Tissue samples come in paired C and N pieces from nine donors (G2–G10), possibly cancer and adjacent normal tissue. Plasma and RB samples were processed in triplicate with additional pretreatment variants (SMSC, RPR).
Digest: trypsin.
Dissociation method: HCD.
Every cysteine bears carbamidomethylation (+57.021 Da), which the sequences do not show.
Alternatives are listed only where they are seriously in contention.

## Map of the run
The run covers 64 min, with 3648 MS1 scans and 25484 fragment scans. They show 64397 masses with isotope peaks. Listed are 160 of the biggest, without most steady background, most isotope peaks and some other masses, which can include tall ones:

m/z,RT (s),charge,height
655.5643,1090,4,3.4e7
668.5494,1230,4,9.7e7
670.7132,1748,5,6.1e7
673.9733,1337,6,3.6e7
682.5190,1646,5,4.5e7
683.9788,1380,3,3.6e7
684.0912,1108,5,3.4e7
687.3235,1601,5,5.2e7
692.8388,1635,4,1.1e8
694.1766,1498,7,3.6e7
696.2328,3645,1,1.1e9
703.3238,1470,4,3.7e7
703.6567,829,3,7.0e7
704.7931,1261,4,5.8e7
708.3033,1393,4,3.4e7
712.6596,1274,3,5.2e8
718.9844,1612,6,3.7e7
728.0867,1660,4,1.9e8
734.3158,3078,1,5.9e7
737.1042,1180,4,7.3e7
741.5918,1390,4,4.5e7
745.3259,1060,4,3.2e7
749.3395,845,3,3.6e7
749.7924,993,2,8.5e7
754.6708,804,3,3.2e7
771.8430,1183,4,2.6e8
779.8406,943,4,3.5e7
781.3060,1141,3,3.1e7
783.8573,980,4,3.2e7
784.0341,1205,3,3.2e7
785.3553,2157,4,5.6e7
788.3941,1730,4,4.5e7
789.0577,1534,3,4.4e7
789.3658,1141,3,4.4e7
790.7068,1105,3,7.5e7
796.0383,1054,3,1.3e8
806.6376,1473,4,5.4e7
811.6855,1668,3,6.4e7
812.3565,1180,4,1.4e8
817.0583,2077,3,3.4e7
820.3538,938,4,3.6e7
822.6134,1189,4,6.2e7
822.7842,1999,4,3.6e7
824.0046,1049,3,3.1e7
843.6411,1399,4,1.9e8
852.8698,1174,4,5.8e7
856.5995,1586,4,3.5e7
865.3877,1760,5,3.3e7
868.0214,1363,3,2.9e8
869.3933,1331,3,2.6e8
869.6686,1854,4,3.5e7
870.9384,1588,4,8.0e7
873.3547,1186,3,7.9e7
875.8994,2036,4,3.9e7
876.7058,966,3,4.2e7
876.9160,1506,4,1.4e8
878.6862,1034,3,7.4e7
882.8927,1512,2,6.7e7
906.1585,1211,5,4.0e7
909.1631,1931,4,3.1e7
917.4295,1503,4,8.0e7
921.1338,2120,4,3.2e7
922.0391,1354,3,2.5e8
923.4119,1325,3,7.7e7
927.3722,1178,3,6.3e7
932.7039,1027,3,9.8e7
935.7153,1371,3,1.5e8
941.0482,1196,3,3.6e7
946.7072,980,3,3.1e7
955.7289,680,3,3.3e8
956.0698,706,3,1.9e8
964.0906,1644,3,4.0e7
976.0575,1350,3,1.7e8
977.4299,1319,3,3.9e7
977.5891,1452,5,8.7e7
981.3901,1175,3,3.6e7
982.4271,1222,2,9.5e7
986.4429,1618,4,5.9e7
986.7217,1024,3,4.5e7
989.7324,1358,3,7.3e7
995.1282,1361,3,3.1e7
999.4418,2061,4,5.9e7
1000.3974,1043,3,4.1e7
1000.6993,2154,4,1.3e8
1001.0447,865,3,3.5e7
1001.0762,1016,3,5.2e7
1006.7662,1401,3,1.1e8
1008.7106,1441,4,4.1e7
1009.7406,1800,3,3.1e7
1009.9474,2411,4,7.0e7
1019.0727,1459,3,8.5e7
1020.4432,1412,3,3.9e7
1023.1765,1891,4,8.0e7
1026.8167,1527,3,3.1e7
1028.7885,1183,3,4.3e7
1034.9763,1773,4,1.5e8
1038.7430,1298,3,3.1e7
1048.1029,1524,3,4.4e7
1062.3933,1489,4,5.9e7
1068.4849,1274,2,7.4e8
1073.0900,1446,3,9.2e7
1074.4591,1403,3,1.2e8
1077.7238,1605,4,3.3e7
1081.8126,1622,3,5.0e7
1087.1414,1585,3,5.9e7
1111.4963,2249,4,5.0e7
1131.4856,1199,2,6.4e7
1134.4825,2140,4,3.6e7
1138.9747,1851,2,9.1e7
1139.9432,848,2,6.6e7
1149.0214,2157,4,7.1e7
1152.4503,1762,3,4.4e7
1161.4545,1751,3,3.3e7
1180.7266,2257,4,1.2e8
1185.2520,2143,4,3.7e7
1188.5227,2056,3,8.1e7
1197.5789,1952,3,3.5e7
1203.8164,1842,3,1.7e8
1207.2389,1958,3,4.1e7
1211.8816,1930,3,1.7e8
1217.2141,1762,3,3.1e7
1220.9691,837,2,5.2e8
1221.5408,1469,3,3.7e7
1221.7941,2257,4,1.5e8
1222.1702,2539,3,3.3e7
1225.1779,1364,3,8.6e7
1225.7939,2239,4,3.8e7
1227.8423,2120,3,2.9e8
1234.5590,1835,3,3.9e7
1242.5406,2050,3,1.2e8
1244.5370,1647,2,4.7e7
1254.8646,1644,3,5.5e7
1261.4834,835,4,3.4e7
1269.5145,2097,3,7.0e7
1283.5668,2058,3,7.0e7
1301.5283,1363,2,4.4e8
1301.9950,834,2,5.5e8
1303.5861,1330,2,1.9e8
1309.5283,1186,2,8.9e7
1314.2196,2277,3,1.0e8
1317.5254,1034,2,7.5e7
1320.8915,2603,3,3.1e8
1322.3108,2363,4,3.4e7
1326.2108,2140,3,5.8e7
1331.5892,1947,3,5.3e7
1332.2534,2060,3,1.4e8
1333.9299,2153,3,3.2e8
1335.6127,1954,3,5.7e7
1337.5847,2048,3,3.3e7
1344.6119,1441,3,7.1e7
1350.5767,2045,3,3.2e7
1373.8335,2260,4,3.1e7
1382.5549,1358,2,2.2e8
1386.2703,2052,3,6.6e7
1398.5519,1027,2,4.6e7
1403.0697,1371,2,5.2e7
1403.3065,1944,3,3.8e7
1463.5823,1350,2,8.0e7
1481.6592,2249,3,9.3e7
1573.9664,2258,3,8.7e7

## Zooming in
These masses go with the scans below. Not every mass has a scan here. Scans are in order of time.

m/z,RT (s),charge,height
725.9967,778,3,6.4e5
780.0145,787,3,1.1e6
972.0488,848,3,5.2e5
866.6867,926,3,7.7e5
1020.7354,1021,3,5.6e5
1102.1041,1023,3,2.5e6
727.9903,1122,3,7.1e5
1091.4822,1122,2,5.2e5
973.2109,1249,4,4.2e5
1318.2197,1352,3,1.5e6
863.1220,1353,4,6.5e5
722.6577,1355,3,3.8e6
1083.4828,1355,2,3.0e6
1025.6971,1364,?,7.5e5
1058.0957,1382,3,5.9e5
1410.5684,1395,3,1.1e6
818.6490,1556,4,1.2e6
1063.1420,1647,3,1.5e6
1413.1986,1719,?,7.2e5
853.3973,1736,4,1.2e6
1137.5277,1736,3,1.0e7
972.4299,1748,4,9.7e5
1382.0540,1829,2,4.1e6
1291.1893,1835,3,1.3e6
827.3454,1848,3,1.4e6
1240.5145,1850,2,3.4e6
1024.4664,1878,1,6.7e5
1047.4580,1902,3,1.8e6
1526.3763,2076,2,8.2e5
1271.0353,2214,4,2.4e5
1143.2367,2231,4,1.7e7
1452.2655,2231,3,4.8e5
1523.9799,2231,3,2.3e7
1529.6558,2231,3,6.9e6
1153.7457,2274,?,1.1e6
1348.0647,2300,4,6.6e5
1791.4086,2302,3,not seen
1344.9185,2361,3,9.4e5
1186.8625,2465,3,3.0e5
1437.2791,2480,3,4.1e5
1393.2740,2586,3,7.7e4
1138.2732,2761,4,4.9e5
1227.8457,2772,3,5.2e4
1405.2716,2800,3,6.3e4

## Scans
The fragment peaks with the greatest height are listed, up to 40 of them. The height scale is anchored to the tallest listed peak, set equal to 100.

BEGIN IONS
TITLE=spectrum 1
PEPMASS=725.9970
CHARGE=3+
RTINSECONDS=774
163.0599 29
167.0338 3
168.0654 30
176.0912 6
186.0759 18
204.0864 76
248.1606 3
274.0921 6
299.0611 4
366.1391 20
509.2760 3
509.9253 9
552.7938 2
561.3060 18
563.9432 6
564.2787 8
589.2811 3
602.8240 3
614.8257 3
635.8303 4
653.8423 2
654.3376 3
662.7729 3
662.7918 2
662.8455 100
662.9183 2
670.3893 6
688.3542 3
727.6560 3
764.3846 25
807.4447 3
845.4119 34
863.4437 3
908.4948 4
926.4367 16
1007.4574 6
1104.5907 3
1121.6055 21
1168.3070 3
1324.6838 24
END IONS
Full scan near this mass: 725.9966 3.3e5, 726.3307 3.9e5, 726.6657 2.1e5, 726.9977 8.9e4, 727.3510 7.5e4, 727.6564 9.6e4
Leading candidate: NVTHHVSVTK plus an N-glycan near 1054 Da; its composition is open
Conf.: 0.90
Peak annotations:
* 662.8455 = Y1^2+
* 204.0864 = HexNAc
* 845.4119 = Y3^2+
* 168.0654 = HexNAc-2H2O
* 764.3846 = Y2^2+
* 1324.6838 = Y1
* 1121.6055 = Y0
* 366.1391 = HexHexNAc
* 186.0759 = HexNAc-H2O
* 561.3060 = Y0^2+
* 926.4367 = Y4^2+
* 509.9253 = Y2^3+
* 564.2787 = Y3^3+ isotope
* 1007.4574 = Y5^2+
* 563.9432 = Y3^3+
* 670.3893 = y6
* 908.4948 = y8
* 248.1606 = y2
* 807.4447 = y7
* 688.3542 = b6
* 589.2811 = b5

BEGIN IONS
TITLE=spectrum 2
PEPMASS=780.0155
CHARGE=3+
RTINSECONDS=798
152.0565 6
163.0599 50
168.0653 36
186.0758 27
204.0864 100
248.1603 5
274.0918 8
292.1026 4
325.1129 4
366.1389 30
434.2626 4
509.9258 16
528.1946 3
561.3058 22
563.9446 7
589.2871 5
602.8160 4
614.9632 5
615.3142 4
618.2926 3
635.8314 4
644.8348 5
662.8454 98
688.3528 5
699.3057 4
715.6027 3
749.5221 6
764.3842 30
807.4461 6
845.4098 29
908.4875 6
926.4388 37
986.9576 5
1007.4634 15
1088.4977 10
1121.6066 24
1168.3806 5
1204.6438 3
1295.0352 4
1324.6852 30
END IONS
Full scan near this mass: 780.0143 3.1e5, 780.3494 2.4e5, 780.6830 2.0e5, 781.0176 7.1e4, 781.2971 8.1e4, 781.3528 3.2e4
Leading candidate: NVTHHVSVTK carrying about 1216 Da of N-glycan of unsettled composition
Conf.: 0.90
Peak annotations:
* 204.0864 = HexNAc
* 662.8454 = Y1^2+
* 926.4388 = Y4^2+
* 168.0653 = HexNAc-2H2O
* 764.3842 = Y2^2+
* 1324.6852 = Y1
* 366.1389 = HexHexNAc
* 845.4098 = Y3^2+
* 186.0758 = HexNAc-H2O
* 1121.6066 = Y0
* 561.3058 = Y0^2+
* 509.9258 = Y2^3+
* 1007.4634 = Y5^2+
* 563.9446 = Y3^3+
* 908.4875 = y8
* 807.4461 = y7
* 688.3528 = b6
* 589.2871 = b5
* 248.1603 = y2
* 434.2626 = y4
* 528.1946 = Hex2HexNAc

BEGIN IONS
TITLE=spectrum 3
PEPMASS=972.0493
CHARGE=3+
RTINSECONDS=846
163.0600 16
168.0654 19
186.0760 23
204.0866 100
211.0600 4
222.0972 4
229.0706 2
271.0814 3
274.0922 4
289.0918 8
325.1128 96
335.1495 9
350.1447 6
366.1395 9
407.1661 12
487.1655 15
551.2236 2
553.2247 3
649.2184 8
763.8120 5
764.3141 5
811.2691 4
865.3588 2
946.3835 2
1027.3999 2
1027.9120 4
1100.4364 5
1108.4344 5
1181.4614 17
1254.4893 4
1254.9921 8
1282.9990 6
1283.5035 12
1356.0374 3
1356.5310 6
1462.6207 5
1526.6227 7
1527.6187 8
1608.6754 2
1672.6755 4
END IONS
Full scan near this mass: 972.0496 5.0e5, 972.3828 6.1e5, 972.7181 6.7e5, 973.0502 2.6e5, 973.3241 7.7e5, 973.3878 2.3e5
Leading candidate: SNSSM(ox)HITDCR with an N-glycan of about 1591 Da, composition not settled
Conf.: 0.90
Peak annotations:
* 204.0866 = HexNAc
* 186.0760 = HexNAc-H2O
* 168.0654 = HexNAc-2H2O
* 366.1395 = HexHexNAc
* 335.1495 = y2
* 1527.6187 = Y1 isotope
* 1526.6227 = Y1
* 764.3141 = Y1^2+ isotope
* 1108.4344 = Y5^2+
* 763.8120 = Y1^2+
* 1672.6755 = Y1+Fuc
* 553.2247 = y9-17^2+
* 1027.3999 = Y4^2+
* 551.2236 = y4
* 946.3835 = Y3^2+
* 865.3588 = Y2^2+

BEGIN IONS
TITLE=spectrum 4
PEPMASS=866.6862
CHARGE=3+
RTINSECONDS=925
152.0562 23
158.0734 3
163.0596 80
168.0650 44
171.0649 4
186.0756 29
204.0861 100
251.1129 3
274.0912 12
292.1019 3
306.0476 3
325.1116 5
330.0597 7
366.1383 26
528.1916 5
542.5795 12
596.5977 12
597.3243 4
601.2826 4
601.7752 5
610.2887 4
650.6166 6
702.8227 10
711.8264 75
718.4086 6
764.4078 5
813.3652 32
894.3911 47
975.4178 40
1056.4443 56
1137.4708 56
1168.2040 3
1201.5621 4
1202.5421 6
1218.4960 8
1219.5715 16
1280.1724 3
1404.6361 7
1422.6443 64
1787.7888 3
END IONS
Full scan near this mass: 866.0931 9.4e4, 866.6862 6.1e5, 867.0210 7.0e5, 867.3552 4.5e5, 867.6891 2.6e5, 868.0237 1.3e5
Leading candidate: no reliable match

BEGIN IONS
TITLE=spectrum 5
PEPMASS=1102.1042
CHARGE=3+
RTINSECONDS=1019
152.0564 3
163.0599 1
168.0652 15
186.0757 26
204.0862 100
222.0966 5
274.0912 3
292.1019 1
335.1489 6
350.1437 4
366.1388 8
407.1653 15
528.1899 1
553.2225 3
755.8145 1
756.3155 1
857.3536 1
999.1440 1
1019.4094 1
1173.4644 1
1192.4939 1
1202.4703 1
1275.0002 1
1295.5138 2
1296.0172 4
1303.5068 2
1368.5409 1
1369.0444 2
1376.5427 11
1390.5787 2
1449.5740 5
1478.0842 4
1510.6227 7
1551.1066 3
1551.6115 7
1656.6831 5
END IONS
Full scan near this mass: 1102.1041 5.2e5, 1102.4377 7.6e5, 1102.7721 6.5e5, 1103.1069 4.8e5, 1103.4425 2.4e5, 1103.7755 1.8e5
Leading candidate: none found

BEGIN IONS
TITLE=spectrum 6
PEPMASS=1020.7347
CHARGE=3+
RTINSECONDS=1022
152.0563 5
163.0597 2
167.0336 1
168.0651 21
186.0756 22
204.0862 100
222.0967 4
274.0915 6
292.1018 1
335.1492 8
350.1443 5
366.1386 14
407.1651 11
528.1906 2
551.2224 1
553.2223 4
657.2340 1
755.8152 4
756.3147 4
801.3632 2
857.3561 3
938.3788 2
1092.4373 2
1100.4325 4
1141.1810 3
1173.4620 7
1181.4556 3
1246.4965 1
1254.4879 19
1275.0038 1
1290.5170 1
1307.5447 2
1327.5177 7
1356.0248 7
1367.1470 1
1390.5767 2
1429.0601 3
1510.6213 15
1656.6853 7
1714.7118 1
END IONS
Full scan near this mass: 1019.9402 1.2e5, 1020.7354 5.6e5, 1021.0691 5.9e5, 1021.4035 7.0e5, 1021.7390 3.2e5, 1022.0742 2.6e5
Leading candidate: SNSSMHITDCR plus an N-glycan near 1753 Da; its composition is open
Conf.: 0.90
Peak annotations:
* 204.0862 = HexNAc
* 186.0756 = HexNAc-H2O
* 168.0651 = HexNAc-2H2O
* 1510.6213 = Y1
* 366.1386 = HexHexNAc
* 335.1492 = y2
* 1656.6853 = Y1+Fuc
* 756.3147 = Y1^2+ isotope
* 755.8152 = Y1^2+
* 1100.4325 = Y5^2+
* 857.3561 = Y2^2+
* 1307.5447 = Y0
* 938.3788 = Y3^2+
* 528.1906 = Hex2HexNAc
* 801.3632 = y6
* 551.2224 = y4

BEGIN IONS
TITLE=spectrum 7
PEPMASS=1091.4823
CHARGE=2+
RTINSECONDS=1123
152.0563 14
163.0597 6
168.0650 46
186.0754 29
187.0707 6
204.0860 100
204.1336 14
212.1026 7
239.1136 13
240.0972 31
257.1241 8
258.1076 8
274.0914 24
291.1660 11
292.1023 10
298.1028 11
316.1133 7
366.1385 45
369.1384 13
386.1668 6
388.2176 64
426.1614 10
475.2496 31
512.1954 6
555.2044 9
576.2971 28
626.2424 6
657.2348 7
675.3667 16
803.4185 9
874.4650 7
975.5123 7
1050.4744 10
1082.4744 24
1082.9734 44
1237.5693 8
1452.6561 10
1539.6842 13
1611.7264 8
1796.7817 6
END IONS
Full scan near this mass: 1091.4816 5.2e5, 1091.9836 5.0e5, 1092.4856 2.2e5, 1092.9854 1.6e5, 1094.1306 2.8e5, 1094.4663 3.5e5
Leading candidate: QQEGEASSQDM(ox)TAQVTSPSGK
Conf.: 0.99
Peak annotations:
* 388.2176 = y4
* 1082.9734 = precursor-17^2+
* 240.0972 = b2-17
* 475.2496 = y5
* 576.2971 = y6
* 1082.4744 = precursor-18^2+
* 675.3667 = y7
* 204.1336 = y2
* 1539.6842 = y15
* 369.1384 = b3-17
* 239.1136 = b2-18
* 291.1660 = y3
* 298.1028 = int EGE-18
* 1452.6561 = y14
* 426.1614 = b4-17
* 803.4185 = y8
* 555.2044 = b5-17
* 258.1076 = int QE
* 257.1241 = b2
* 1237.5693 = y12
* 316.1133 = int EGE
* 975.5123 = y10
* 874.4650 = y9
* 386.1668 = b3
* 1796.7817 = y18
* 626.2424 = b6-17
* 187.0707 = int EG

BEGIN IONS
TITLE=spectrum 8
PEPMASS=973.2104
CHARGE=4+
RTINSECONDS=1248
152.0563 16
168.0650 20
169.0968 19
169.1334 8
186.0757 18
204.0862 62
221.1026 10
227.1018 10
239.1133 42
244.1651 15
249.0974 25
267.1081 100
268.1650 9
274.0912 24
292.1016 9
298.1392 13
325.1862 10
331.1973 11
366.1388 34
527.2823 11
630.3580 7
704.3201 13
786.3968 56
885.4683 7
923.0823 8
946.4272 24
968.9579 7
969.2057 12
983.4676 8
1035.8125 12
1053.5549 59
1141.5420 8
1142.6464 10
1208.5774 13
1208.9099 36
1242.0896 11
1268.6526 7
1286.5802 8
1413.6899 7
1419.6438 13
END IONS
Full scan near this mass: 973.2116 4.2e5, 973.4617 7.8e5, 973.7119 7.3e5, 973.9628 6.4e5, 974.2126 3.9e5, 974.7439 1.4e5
Leading candidate: HEPVQPSAHHSAEPAEAGKAETSEGSGSAPAVPEASASPK
Conf.: 0.60
Peak annotations:
* 267.1081 = b2
* 1053.5549 = y11
* 786.3968 = y8
* 239.1133 = a2
* 1208.9099 = y38^3+ isotope
* 249.0974 = b2-18
* 946.4272 = b29^3+
* 169.0968 = int PA
* 244.1651 = y2
* 704.3201 = b13^2+
* 1208.5774 = y38^3+
* 298.1392 = int AEP
* 969.2057 = precursor-17^4+ isotope
* 331.1973 = y3
* 1242.0896 = y27^2+
* 527.2823 = y11^2+
* 325.1862 = int PVQ
* 227.1018 = int EP
* 268.1650 = int PAV
* 983.4676 = b9
* 968.9579 = precursor-17^4+
* 1268.6526 = y14
* 885.4683 = y9

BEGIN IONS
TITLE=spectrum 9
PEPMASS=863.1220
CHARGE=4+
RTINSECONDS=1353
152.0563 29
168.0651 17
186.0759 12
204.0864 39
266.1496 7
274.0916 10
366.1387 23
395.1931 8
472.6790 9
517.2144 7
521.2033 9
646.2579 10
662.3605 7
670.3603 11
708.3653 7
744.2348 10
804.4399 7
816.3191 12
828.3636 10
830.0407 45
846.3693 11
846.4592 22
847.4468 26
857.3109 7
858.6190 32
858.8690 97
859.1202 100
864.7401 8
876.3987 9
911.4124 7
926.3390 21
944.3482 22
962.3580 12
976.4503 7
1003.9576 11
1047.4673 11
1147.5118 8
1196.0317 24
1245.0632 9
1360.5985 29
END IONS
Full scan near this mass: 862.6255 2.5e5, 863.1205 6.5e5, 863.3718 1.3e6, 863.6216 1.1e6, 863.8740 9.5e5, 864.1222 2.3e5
Leading candidate: EQS(ph)HAEISPPAESGQAVEECKEEGEEKQEK
Conf.: 0.55
Peak annotations:
* 859.1202 = precursor-17^4+ isotope
* 858.8690 = precursor-17^4+
* 830.0407 = y22^3+
* 858.6190 = precursor-18^4+
* 1196.0317 = y21^2+
* 944.3482 = b8-18
* 962.3580 = b8
* 1047.4673 = y18^2+
* 1003.9576 = y17^2+
* 744.2348 = b6-18
* 472.6790 = b8-18^2+
* 521.2033 = b9-18^2+
* 395.1931 = int PPAE
* 1147.5118 = y20^2+
* 266.1496 = int PPA
* 911.4124 = y15^2+
* 857.3109 = b7-18
* 976.4503 = y8

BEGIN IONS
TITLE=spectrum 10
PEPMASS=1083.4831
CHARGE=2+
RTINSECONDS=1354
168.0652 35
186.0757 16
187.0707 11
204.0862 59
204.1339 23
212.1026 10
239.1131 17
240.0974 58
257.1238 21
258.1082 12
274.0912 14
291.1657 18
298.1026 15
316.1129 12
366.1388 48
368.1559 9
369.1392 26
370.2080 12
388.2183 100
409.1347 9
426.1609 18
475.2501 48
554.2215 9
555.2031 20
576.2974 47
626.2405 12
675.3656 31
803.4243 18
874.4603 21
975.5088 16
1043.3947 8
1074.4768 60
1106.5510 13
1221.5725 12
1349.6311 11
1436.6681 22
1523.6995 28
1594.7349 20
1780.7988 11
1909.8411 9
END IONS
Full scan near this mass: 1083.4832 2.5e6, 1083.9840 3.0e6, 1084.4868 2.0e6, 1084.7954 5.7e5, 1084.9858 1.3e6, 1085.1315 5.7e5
Against scan 7, the neutral mass is about 16.00 Da lighter. Shared peaks include scan 7's y3, y4, y5, y6, y7, y8, y9 and y10. Shifted by that mass: scan 7's y12 to 1221.5725, y14 to 1436.6681, y15 to 1523.6995, y18 to 1780.7988.
Leading candidate: QQEGEASSQDMTAQVTSPSGK
Conf.: 0.99
Peak annotations:
* 388.2183 = y4
* 1074.4768 = precursor-18^2+
* 240.0974 = b2-17
* 475.2501 = y5
* 576.2974 = y6
* 675.3656 = y7
* 1523.6995 = y15
* 369.1392 = b3-17
* 204.1339 = y2
* 1436.6681 = y14
* 257.1238 = b2
* 874.4603 = y9
* 555.2031 = b5-17
* 1594.7349 = y16
* 803.4243 = y8
* 426.1609 = b4-17
* 291.1657 = y3
* 239.1131 = b2-18
* 975.5088 = y10
* 298.1026 = int EGE-18
* 1106.5510 = y11
* 626.2405 = b6-17
* 258.1082 = int QE
* 1221.5725 = y12
* 316.1129 = int EGE
* 370.2080 = y4-18
* 1780.7988 = y18
* 187.0707 = int EG
* 1349.6311 = y13
* 1909.8411 = y19
* 368.1559 = b3-18
* 554.2215 = b5-18
* 1043.3947 = b10-17

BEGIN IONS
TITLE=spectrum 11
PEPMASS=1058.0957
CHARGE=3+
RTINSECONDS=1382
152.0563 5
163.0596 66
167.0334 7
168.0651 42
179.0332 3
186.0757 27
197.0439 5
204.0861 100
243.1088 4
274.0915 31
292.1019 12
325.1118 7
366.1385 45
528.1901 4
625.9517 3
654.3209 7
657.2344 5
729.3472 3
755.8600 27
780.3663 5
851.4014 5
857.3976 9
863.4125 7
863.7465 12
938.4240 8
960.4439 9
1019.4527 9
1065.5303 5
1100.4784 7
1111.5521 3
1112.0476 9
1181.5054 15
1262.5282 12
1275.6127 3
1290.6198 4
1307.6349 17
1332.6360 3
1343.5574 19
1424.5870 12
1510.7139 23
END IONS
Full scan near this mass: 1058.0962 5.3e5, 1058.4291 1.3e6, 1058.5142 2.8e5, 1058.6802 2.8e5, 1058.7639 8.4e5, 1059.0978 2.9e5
Leading candidate: NQTLAGEYFHK carrying about 1865 Da of N-glycan of unsettled composition
Conf.: 0.90
Peak annotations:
* 204.0861 = HexNAc
* 366.1385 = HexHexNAc
* 168.0651 = HexNAc-2H2O
* 755.8600 = Y1^2+
* 186.0757 = HexNAc-H2O
* 1510.7139 = Y1
* 1307.6349 = Y0
* 857.3976 = Y2^2+
* 1019.4527 = Y4^2+
* 938.4240 = Y3^2+
* 654.3209 = Y0^2+
* 1100.4784 = Y5^2+
* 1065.5303 = y9
* 780.3663 = y6
* 851.4014 = y7
* 528.1901 = Hex2HexNAc
* 243.1088 = b2
* 625.9517 = Y3^3+

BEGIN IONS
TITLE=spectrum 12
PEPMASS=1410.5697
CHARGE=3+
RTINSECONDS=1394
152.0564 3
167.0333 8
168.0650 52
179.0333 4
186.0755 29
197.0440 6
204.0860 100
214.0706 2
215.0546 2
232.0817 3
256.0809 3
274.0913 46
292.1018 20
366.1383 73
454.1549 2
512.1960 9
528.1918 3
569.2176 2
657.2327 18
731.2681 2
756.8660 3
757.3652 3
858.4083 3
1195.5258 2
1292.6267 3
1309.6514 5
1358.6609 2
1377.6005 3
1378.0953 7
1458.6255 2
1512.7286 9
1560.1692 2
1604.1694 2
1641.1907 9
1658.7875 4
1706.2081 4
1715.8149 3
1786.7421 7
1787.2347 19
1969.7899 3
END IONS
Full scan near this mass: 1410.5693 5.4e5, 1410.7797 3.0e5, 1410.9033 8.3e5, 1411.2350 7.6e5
Leading candidate: unknown

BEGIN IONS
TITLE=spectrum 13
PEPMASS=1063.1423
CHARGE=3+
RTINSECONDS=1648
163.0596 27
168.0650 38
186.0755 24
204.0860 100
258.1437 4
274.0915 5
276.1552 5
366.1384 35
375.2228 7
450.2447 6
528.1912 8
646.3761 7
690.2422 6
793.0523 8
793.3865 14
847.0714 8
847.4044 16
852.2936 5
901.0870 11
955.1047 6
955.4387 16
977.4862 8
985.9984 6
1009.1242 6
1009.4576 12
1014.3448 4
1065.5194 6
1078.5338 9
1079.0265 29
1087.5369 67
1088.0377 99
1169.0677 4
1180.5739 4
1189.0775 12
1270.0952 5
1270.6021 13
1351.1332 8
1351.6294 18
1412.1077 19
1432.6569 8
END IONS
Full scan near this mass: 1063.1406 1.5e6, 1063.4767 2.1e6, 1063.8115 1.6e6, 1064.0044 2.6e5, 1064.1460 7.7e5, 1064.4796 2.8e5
Leading candidate: QAIHVGNQTFNDGTIVEK carrying about 1216 Da of N-glycan of unsettled composition
Conf.: 0.90
Peak annotations:
* 204.0860 = HexNAc
* 1088.0377 = Y1^2+ isotope
* 1087.5369 = Y1^2+
* 168.0650 = HexNAc-2H2O
* 366.1384 = HexHexNAc
* 186.0755 = HexNAc-H2O
* 1351.6294 = Y4^2+ isotope
* 847.4044 = Y3^3+ isotope
* 955.4387 = Y5^3+ isotope
* 793.3865 = Y2^3+ isotope
* 1270.6021 = Y3^2+ isotope
* 1189.0775 = Y2^2+
* 901.0870 = Y4^3+
* 1078.5338 = b10-18
* 847.0714 = Y3^3+
* 528.1912 = Hex2HexNAc
* 793.0523 = Y2^3+
* 1351.1332 = Y4^2+
* 646.3761 = y6
* 375.2228 = y3
* 955.1047 = Y5^3+
* 450.2447 = b4
* 985.9984 = Y0^2+
* 1270.0952 = Y3^2+
* 276.1552 = y2
* 258.1437 = y2-18

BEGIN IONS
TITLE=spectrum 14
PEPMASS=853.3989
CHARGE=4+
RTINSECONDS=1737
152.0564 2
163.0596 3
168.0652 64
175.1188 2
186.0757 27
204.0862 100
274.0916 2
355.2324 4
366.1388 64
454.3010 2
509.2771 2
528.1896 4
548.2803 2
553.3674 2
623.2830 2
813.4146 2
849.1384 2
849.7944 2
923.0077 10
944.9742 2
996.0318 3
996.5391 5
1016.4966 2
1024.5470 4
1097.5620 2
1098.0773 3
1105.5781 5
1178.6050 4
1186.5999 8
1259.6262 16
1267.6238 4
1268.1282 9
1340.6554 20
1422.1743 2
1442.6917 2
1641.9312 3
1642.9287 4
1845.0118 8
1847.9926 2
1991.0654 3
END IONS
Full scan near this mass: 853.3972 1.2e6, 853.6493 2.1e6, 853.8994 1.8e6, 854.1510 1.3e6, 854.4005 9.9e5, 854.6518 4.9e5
Leading candidate: LLQVVYLHSNN(HexNAc4Hex5Fuc1)ITK
Conf.: 0.90
Peak annotations:
* 204.0862 = HexNAc
* 366.1388 = HexHexNAc
* 168.0652 = HexNAc-2H2O
* 186.0757 = HexNAc-H2O
* 923.0077 = Y1^2+
* 1268.1282 = Y5^2+ isotope
* 1845.0118 = Y1
* 1186.5999 = Y4^2+
* 996.5391 = Y1+Fuc^2+ isotope
* 1105.5781 = Y3^2+
* 1024.5470 = Y2^2+
* 528.1896 = Hex2HexNAc
* 1267.6238 = Y5^2+
* 1642.9287 = Y0 isotope
* 355.2324 = b3
* 996.0318 = Y1+Fuc^2+
* 1641.9312 = Y0
* 1991.0654 = Y1+Fuc
* 1097.5620 = Y2+Fuc^2+
* 454.3010 = b4
* 813.4146 = y7
* 553.3674 = b5

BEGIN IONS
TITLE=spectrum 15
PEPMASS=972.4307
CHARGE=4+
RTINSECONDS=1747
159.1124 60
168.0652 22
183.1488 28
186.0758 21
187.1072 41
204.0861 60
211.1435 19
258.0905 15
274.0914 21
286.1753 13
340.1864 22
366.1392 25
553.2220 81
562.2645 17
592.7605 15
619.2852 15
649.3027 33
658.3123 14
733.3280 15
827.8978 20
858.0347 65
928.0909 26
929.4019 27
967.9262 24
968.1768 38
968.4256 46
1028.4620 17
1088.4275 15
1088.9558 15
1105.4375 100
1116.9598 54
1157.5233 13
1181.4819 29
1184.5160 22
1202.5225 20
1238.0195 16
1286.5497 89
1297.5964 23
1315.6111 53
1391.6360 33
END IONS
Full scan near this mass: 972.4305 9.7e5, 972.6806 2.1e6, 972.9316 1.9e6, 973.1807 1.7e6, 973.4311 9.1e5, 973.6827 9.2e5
Leading candidate: SVVCMTNHVSSLPLEGCGNNRPAEATPCDNGPCTGK
Conf.: 0.90
Peak annotations:
* 1105.4375 = y10
* 1286.5497 = y24^2+
* 553.2220 = y10^2+
* 858.0347 = y24^3+
* 159.1124 = a2
* 1116.9598 = y21^2+
* 1315.6111 = b12
* 968.4256 = precursor-17^4+ isotope
* 187.1072 = b2
* 968.1768 = precursor-17^4+
* 649.3027 = b12-18^2+
* 1391.6360 = b26^2+
* 1181.4819 = y22^2+
* 183.1488 = int LP-28
* 929.4019 = b8
* 928.0909 = b26^3+
* 967.9262 = precursor-18^4+
* 1297.5964 = b12-18
* 1184.5160 = b11-18
* 340.1864 = int PLE
* 1202.5225 = b11
* 827.8978 = b15^2+
* 211.1435 = int LP
* 562.2645 = y5
* 1028.4620 = b9
* 1238.0195 = y23^2+
* 733.3280 = y7
* 619.2852 = y6
* 592.7605 = b11-18^2+
* 258.0905 = int PC
* 658.3123 = b12^2+
* 286.1753 = b3

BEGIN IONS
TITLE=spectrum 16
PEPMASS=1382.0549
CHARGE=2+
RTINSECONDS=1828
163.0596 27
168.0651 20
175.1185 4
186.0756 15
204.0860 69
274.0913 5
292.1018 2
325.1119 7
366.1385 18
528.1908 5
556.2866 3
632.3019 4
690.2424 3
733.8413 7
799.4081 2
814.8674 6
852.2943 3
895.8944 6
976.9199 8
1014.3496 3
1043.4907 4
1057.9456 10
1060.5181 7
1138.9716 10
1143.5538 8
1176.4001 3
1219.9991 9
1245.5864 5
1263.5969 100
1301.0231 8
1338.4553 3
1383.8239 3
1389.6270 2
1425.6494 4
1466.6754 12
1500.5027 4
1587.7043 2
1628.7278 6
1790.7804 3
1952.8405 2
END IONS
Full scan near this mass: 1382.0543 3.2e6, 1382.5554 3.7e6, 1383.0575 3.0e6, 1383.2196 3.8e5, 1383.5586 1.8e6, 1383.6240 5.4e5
Leading candidate: FNGSVSFFR, glycosylated (about 1703 Da of glycan, composition uncertain)
Conf.: 0.90
Peak annotations:
* 1263.5969 = Y1
* 204.0860 = HexNAc
* 168.0651 = HexNAc-2H2O
* 366.1385 = HexHexNAc
* 186.0756 = HexNAc-H2O
* 1466.6754 = Y2
* 976.9199 = Y5^2+
* 733.8413 = Y2^2+
* 1060.5181 = Y0
* 1628.7278 = Y3
* 814.8674 = Y3^2+
* 895.8944 = Y4^2+
* 528.1908 = Hex2HexNAc
* 175.1185 = y1
* 632.3019 = Y1^2+
* 1790.7804 = Y4
* 556.2866 = y4
* 799.4081 = y7
* 1952.8405 = Y5

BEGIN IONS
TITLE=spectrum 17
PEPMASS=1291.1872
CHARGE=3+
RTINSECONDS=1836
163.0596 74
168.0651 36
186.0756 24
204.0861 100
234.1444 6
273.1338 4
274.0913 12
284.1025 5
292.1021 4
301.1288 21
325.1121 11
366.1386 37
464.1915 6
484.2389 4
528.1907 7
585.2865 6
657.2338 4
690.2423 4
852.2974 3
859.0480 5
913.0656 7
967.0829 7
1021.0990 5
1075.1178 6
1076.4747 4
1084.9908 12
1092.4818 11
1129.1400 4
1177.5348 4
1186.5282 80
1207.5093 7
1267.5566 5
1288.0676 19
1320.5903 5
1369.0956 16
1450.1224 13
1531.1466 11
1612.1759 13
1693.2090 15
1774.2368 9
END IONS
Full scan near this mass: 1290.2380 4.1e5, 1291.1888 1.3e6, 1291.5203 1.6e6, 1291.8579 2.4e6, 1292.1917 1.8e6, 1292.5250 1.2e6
Leading candidate: YHYNGTLLDGTSFDTSYSK carrying about 1703 Da of N-glycan of unsettled composition
Conf.: 0.90
Peak annotations:
* 204.0861 = HexNAc
* 1186.5282 = Y1^2+
* 366.1386 = HexHexNAc
* 168.0651 = HexNAc-2H2O
* 186.0756 = HexNAc-H2O
* 301.1288 = b2
* 1288.0676 = Y2^2+
* 1369.0956 = Y3^2+
* 1450.1224 = Y4^2+
* 1084.9908 = Y0^2+
* 1531.1466 = Y5^2+
* 1092.4818 = y10
* 528.1907 = Hex2HexNAc
* 967.0829 = Y4^3+
* 1207.5093 = y11
* 913.0656 = Y3^3+
* 464.1915 = b3
* 585.2865 = y5
* 234.1444 = y2
* 859.0480 = Y2^3+
* 1320.5903 = y12
* 1021.0990 = Y5^3+
* 484.2389 = y4
* 273.1338 = a2

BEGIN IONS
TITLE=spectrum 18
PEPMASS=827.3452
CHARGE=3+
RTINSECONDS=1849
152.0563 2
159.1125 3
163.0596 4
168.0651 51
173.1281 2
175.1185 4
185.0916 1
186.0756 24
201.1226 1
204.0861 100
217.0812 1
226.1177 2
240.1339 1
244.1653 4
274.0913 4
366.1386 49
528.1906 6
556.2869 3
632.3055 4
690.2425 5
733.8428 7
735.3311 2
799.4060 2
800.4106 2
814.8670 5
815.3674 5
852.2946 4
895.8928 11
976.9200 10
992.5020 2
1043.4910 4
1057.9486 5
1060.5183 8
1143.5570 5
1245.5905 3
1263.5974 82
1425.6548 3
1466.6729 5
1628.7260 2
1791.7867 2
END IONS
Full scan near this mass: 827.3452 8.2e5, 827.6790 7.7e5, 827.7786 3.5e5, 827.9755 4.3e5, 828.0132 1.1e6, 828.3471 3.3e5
Leading candidate: FN(HexNAc3Hex5)GSVSFFR
Conf.: 0.90
Peak annotations:
* 204.0861 = HexNAc
* 1263.5974 = Y1
* 168.0651 = HexNAc-2H2O
* 366.1386 = HexHexNAc
* 186.0756 = HexNAc-H2O
* 895.8928 = Y4^2+
* 976.9200 = Y5^2+
* 1060.5183 = Y0
* 733.8428 = Y2^2+
* 528.1906 = Hex2HexNAc
* 815.3674 = Y3^2+ isotope
* 1466.6729 = Y2
* 814.8670 = Y3^2+
* 632.3055 = Y1^2+
* 175.1185 = y1
* 556.2869 = y4
* 1628.7260 = Y3
* 799.4060 = y7

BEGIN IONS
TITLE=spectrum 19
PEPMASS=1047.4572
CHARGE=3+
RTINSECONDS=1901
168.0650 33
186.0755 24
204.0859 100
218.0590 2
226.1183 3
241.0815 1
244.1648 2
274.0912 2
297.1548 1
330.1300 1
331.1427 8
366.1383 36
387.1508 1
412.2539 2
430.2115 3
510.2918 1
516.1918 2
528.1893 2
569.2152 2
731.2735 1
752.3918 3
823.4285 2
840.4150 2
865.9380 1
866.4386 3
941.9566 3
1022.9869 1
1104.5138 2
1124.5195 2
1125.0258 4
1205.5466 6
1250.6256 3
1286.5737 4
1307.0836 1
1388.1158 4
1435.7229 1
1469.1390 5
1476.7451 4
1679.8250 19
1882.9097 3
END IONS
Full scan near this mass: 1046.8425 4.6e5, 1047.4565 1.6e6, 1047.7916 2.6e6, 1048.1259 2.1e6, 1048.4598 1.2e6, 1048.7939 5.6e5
Leading candidate: CGLVPVLAENYN(HexNAc5Hex4)K
Conf.: 0.90
Peak annotations:
* 204.0859 = HexNAc
* 366.1383 = HexHexNAc
* 168.0650 = HexNAc-2H2O
* 186.0755 = HexNAc-H2O
* 1679.8250 = Y1
* 331.1427 = b3
* 1476.7451 = Y0
* 1882.9097 = Y2
* 941.9566 = Y2^2+
* 430.2115 = b4
* 840.4150 = Y1^2+
* 218.0590 = b2
* 528.1893 = Hex2HexNAc
* 510.2918 = int PVLAE
* 1022.9869 = Y3^2+

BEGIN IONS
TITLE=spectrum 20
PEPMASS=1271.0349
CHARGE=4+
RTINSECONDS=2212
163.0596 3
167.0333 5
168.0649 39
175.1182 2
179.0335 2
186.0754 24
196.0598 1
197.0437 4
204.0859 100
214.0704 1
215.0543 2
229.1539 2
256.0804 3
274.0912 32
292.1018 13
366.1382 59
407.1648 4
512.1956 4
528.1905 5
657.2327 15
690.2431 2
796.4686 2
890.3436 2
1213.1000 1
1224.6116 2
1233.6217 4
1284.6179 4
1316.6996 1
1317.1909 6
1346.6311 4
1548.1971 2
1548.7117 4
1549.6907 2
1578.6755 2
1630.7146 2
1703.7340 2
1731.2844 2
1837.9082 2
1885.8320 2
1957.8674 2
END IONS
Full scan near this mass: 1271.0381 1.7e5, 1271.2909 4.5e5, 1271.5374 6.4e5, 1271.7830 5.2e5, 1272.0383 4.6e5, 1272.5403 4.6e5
Leading candidate: unknown

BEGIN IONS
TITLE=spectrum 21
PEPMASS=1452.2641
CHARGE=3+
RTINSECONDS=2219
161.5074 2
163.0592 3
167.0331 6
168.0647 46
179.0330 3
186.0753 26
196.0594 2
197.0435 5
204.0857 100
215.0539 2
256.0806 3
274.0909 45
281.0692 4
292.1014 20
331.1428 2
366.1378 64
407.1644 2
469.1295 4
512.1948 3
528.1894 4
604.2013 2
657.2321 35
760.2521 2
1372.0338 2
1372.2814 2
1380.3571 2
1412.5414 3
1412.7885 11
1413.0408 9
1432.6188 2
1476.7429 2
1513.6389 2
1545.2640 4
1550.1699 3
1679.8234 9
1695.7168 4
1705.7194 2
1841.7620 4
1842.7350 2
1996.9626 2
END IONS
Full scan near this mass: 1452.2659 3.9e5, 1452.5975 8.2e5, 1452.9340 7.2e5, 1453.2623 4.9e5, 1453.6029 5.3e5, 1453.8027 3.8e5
Leading candidate: no reliable match

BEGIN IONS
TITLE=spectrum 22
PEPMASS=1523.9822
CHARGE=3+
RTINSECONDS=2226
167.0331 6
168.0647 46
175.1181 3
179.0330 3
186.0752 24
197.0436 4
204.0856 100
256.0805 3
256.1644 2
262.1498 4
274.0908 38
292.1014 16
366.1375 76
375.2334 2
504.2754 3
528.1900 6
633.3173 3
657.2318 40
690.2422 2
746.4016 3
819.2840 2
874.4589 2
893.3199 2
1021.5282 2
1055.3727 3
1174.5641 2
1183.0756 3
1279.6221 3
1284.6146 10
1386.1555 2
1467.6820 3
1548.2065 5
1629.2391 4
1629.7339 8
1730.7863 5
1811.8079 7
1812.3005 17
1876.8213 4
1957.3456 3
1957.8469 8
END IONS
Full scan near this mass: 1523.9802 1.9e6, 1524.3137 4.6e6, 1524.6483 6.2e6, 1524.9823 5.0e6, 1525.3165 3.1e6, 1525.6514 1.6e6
Leading candidate: AALAAFNAQNN(HexNAc4Hex5NeuAc2)GSNFQLEEISR
Conf.: 0.90
Peak annotations:
* 204.0856 = HexNAc
* 366.1375 = HexHexNAc
* 168.0647 = HexNAc-2H2O
* 657.2318 = HexHexNAcNeuAc
* 274.0908 = NeuAc-H2O
* 186.0752 = HexNAc-H2O
* 292.1014 = NeuAc
* 1284.6146 = Y1^2+
* 1629.7339 = Y5^2+ isotope
* 528.1900 = Hex2HexNAc
* 1548.2065 = Y4^2+
* 262.1498 = y2
* 1629.2391 = Y5^2+
* 504.2754 = y4
* 746.4016 = y6
* 1279.6221 = y11
* 633.3173 = y5
* 1183.0756 = Y0^2+
* 175.1181 = y1
* 874.4589 = y7
* 375.2334 = y3
* 1021.5282 = y8
* 1386.1555 = Y2^2+
* 256.1644 = b3

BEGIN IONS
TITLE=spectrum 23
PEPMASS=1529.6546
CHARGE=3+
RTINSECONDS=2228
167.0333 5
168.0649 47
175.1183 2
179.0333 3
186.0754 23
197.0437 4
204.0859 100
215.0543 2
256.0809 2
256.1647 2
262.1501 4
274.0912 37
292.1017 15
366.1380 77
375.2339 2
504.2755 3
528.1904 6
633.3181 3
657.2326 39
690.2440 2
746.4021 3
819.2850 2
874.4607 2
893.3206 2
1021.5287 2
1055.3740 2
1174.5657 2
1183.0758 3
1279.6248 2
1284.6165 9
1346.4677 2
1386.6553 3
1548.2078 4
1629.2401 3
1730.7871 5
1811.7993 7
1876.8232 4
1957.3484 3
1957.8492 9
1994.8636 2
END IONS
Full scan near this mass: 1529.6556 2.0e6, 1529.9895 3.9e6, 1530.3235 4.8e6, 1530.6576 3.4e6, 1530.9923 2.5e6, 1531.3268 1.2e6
Leading candidate: AALAAFNAQNN(HexNAc4Hex6Fuc1NeuAc1)GSNFQLEEISR
Conf.: 0.90
Peak annotations:
* 204.0859 = HexNAc
* 366.1380 = HexHexNAc
* 168.0649 = HexNAc-2H2O
* 657.2326 = HexHexNAcNeuAc
* 274.0912 = NeuAc-H2O
* 186.0754 = HexNAc-H2O
* 292.1017 = NeuAc
* 1284.6165 = Y1^2+
* 528.1904 = Hex2HexNAc
* 1548.2078 = Y4^2+
* 262.1501 = y2
* 504.2755 = y4
* 1629.2401 = Y5^2+
* 746.4021 = y6
* 633.3181 = y5
* 1183.0758 = Y0^2+
* 375.2339 = y3
* 175.1183 = y1
* 1279.6248 = y11
* 874.4607 = y7
* 1021.5287 = y8
* 256.1647 = b3

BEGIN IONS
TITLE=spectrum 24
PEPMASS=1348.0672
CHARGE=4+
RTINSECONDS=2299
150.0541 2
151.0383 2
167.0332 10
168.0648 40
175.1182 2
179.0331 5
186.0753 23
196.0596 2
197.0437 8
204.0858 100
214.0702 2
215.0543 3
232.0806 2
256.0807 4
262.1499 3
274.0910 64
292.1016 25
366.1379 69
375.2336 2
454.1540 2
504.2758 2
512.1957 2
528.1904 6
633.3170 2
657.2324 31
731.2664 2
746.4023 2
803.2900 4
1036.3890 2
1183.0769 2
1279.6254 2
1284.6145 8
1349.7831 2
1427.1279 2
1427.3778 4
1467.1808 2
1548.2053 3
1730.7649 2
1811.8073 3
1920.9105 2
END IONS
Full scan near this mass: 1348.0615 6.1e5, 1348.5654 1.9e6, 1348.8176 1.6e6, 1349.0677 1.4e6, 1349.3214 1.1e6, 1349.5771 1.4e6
Leading candidate: AALAAFNAQNNGSNFQLEEISR with an N-glycan of about 3024 Da, composition not settled
Conf.: 0.90
Peak annotations:
* 204.0858 = HexNAc
* 366.1379 = HexHexNAc
* 274.0910 = NeuAc-H2O
* 168.0648 = HexNAc-2H2O
* 657.2324 = HexHexNAcNeuAc
* 292.1016 = NeuAc
* 186.0753 = HexNAc-H2O
* 1284.6145 = Y1^2+
* 528.1904 = Hex2HexNAc
* 1548.2053 = Y4^2+
* 262.1499 = y2
* 512.1957 = HexHexNAcFuc
* 375.2336 = y3
* 1183.0769 = Y0^2+
* 633.3170 = y5
* 504.2758 = y4
* 175.1182 = y1
* 1279.6254 = y11
* 746.4023 = y6
* 1467.1808 = Y3^2+

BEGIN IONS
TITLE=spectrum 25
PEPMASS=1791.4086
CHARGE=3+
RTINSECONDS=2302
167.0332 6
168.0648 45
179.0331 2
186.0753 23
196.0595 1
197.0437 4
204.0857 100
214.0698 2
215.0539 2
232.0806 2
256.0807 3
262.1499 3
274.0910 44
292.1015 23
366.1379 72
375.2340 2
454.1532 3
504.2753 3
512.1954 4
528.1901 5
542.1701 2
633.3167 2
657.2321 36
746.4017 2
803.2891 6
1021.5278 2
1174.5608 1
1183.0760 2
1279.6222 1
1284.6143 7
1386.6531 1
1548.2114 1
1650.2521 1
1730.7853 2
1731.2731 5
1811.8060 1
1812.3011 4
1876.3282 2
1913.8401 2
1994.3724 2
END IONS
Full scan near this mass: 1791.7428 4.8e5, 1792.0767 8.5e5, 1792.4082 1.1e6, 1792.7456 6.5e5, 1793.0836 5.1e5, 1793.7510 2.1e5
Leading candidate: AALAAFNAQNN(HexNAc5Hex6Fuc1NeuAc3)GSNFQLEEISR
Conf.: 0.90
Peak annotations:
* 204.0857 = HexNAc
* 366.1379 = HexHexNAc
* 168.0648 = HexNAc-2H2O
* 274.0910 = NeuAc-H2O
* 657.2321 = HexHexNAcNeuAc
* 186.0753 = HexNAc-H2O
* 292.1015 = NeuAc
* 1284.6143 = Y1^2+
* 528.1901 = Hex2HexNAc
* 512.1954 = HexHexNAcFuc
* 262.1499 = y2
* 504.2753 = y4
* 746.4017 = y6
* 633.3167 = y5
* 375.2340 = y3
* 1021.5278 = y8
* 1183.0760 = Y0^2+
* 1279.6222 = y11
* 1548.2114 = Y4^2+

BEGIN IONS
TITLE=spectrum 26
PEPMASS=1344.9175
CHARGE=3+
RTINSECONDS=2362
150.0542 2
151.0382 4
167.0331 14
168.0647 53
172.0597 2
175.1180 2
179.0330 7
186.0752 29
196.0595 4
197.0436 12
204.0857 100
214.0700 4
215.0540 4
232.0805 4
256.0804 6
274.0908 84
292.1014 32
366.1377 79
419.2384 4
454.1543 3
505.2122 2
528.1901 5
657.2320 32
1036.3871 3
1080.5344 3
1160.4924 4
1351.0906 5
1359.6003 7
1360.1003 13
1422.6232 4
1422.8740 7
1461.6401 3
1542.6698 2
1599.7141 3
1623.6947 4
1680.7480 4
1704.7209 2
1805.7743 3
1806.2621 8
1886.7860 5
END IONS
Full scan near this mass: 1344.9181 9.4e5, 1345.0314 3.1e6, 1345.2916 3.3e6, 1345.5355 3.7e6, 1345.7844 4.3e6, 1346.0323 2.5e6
Leading candidate: unassigned

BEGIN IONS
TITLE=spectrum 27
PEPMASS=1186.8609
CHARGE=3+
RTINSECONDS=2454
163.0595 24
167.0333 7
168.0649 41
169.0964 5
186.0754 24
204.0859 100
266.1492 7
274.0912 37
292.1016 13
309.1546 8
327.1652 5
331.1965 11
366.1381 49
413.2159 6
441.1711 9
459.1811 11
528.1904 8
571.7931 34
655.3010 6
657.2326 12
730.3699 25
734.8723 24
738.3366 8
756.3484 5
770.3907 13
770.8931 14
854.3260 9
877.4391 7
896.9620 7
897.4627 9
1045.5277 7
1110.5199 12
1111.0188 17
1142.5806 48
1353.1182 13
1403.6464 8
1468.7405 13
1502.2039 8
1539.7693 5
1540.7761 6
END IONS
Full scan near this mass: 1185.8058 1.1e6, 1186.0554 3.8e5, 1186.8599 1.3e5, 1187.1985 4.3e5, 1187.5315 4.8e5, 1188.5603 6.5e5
Leading candidate: S(ph)SSSQPVTPVS(ph)PVWS(ph)PGVAPTQPPAFPTSNPSK
Conf.: 0.40
Also possible: SSSS(ph)QPVTPVS(ph)PVWS(ph)PGVAPTQPPAFPTSNPSK [0.20]; SS(ph)SSQPVTPVS(ph)PVWS(ph)PGVAPTQPPAFPTSNPSK [0.15]; SSS(ph)SQPVTPVS(ph)PVWS(ph)PGVAPTQPPAFPTSNPSK [0.10]
Peak annotations, taking the likeliest candidate:
* 1142.5806 = y11
* 571.7931 = y11^2+
* 730.3699 = y7
* 734.8723 = y14^2+
* 770.8931 = y15^2+ isotope
* 1468.7405 = y14
* 1353.1182 = y25^2+
* 770.3907 = y15^2+
* 331.1965 = y3
* 459.1811 = b5-98
* 897.4627 = y18^2+ isotope
* 854.3260 = b8
* 309.1546 = int PTQ-18
* 1403.6464 = y26^2+
* 896.9620 = y18^2+
* 1045.5277 = y10
* 877.4391 = y8
* 266.1492 = int PPA
* 413.2159 = int PPAF
* 655.3010 = b7-98
* 1540.7761 = y15 isotope
* 327.1652 = int PTQ
* 1539.7693 = y15
* 756.3484 = b8-98

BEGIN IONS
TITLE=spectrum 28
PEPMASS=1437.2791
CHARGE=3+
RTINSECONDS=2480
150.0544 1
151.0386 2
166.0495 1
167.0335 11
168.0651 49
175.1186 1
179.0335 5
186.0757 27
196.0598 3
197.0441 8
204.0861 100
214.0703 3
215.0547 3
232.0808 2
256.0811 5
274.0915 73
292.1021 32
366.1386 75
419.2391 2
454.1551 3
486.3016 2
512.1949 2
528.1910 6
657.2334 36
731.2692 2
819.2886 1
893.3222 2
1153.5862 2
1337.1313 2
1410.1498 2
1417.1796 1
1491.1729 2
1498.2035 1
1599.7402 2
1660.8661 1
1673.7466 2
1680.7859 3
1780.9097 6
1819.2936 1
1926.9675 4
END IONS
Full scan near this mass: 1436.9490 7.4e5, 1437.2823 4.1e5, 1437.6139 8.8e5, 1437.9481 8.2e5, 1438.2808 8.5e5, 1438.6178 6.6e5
Leading candidate: not identified

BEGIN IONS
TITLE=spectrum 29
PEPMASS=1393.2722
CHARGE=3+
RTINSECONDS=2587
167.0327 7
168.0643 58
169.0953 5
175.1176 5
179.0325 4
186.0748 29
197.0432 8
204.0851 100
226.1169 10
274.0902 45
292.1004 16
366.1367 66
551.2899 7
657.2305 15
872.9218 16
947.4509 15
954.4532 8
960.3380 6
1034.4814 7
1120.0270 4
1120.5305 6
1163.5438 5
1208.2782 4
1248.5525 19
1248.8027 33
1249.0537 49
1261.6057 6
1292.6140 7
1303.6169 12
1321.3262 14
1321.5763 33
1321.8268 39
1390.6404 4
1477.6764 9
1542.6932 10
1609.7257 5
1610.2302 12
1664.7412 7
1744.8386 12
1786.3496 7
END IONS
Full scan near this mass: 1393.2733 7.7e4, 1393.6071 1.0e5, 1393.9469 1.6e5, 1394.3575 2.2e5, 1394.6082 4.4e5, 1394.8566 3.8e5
Leading candidate: QSS(ph)ASGYQAPST(ph)PSFPVSPAYYPGLSSPATSPSPDSAAFR
Conf.: 0.10
Also possible: QS(ph)SASGYQAPST(ph)PSFPVSPAYYPGLSSPATSPSPDSAAFR [0.10]; QSS(ph)ASGYQAPS(ph)TPSFPVSPAYYPGLSSPATSPSPDSAAFR [0.10]; QSSAS(ph)GYQAPST(ph)PSFPVSPAYYPGLSSPATSPSPDSAAFR [0.10]
Peak annotations, taking the likeliest candidate:
* 1321.5763 = y38^3+
* 872.9218 = y18^2+
* 947.4509 = y9
* 1303.6169 = y13
* 1610.2302 = y31^2+ isotope
* 1744.8386 = y18
* 1477.6764 = y15
* 954.4532 = y19^2+
* 1034.4814 = y10
* 551.2899 = y5
* 1120.5305 = y22^2+ isotope
* 1261.6057 = y25^2+
* 960.3380 = b9
* 1163.5438 = y23^2+
* 1609.7257 = y31^2+
* 175.1176 = y1
* 1390.6404 = y14
* 1120.0270 = y22^2+

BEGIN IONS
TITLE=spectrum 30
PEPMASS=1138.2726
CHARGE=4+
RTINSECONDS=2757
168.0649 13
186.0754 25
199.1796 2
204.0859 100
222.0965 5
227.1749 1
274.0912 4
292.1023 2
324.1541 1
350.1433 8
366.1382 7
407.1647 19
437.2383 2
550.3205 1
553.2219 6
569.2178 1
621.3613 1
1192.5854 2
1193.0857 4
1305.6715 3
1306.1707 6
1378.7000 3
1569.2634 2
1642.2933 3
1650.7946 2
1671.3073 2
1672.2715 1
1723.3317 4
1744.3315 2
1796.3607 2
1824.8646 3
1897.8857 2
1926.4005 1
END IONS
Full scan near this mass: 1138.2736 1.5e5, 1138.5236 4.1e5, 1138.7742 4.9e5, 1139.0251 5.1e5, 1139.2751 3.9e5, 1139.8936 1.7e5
Leading candidate: none found

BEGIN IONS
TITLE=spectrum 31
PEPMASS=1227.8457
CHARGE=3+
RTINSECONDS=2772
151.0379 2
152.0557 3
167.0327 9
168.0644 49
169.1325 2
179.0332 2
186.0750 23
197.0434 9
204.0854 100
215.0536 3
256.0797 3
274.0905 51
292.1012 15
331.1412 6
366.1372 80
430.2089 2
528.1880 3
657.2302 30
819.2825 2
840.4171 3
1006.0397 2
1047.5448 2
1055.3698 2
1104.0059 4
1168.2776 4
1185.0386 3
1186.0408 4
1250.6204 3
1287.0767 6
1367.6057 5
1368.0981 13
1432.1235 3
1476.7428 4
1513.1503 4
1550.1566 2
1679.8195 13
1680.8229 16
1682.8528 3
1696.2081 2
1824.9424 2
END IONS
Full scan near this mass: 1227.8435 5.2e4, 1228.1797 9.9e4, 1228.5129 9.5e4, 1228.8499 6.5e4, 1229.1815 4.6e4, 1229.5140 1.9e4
Leading candidate: no peptide assigned

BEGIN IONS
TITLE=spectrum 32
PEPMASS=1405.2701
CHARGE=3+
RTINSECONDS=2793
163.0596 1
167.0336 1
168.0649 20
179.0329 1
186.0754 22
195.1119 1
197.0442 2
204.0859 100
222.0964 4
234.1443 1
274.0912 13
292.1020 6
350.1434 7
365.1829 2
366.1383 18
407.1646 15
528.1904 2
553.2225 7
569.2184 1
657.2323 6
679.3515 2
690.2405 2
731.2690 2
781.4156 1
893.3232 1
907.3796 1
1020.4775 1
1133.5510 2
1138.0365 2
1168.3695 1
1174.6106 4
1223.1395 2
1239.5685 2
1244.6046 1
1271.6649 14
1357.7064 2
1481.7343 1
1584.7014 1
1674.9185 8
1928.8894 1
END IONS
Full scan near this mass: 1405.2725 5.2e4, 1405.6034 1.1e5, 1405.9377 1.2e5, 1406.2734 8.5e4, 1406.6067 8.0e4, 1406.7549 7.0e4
Leading candidate: no peptide assigned

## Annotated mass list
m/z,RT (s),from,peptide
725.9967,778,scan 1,"NVTHHVSVTK, glycosylated (about 1054 Da of glycan, composition uncertain)"
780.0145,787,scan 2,NVTHHVSVTK plus an N-glycan near 1216 Da; its composition is open
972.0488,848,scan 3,"SNSSM(ox)HITDCR with an N-glycan of about 1591 Da, composition not settled"
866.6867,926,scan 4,unassigned
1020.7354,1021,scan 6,"SNSSMHITDCR with an N-glycan of about 1753 Da, composition not settled"
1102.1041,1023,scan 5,unassigned
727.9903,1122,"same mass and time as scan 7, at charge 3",QQEGEASSQDM(ox)TAQVTSPSGK
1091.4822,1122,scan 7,QQEGEASSQDM(ox)TAQVTSPSGK
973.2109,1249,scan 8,HEPVQPSAHHSAEPAEAGKAETSEGSGSAPAVPEASASPK (uncertain)
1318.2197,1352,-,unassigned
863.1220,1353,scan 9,EQS(ph)HAEISPPAESGQAVEECKEEGEEKQEK (uncertain)
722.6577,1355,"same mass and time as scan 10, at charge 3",QQEGEASSQDMTAQVTSPSGK
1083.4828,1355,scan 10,QQEGEASSQDMTAQVTSPSGK
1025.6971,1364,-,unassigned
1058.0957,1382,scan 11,"NQTLAGEYFHK with an N-glycan of about 1865 Da, composition not settled"
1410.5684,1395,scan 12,unassigned
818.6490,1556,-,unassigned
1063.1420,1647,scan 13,"QAIHVGNQTFNDGTIVEK with an N-glycan of about 1216 Da, composition not settled"
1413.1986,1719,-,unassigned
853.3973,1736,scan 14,LLQVVYLHSNN(HexNAc4Hex5Fuc1)ITK
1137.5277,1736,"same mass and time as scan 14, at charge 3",LLQVVYLHSNN(HexNAc4Hex5Fuc1)ITK
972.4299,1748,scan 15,SVVCMTNHVSSLPLEGCGNNRPAEATPCDNGPCTGK
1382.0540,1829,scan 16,"FNGSVSFFR with an N-glycan of about 1703 Da, composition not settled"
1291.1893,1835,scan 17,YHYNGTLLDGTSFDTSYSK plus an N-glycan near 1703 Da; its composition is open
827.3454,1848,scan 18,FN(HexNAc3Hex5)GSVSFFR
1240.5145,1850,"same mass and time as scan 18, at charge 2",FN(HexNAc3Hex5)GSVSFFR
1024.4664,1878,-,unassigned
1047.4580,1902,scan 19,CGLVPVLAENYN(HexNAc5Hex4)K
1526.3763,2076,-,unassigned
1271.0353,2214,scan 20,unassigned
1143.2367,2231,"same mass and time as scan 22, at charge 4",AALAAFNAQNN(HexNAc4Hex5NeuAc2)GSNFQLEEISR
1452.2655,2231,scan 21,unassigned
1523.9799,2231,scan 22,AALAAFNAQNN(HexNAc4Hex5NeuAc2)GSNFQLEEISR
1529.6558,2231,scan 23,AALAAFNAQNN(HexNAc4Hex6Fuc1NeuAc1)GSNFQLEEISR
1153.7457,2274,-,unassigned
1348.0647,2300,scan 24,AALAAFNAQNNGSNFQLEEISR carrying about 3024 Da of N-glycan of unsettled composition
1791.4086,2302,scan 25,AALAAFNAQNN(HexNAc5Hex6Fuc1NeuAc3)GSNFQLEEISR
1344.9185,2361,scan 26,unassigned
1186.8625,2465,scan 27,S(ph)SSSQPVTPVS(ph)PVWS(ph)PGVAPTQPPAFPTSNPSK (site uncertain)
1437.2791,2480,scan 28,unassigned
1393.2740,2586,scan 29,QSS(ph)ASGYQAPST(ph)PSFPVSPAYYPGLSSPATSPSPDSAAFR (only a guess)
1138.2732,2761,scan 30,unassigned
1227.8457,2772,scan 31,unassigned
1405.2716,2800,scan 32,unassigned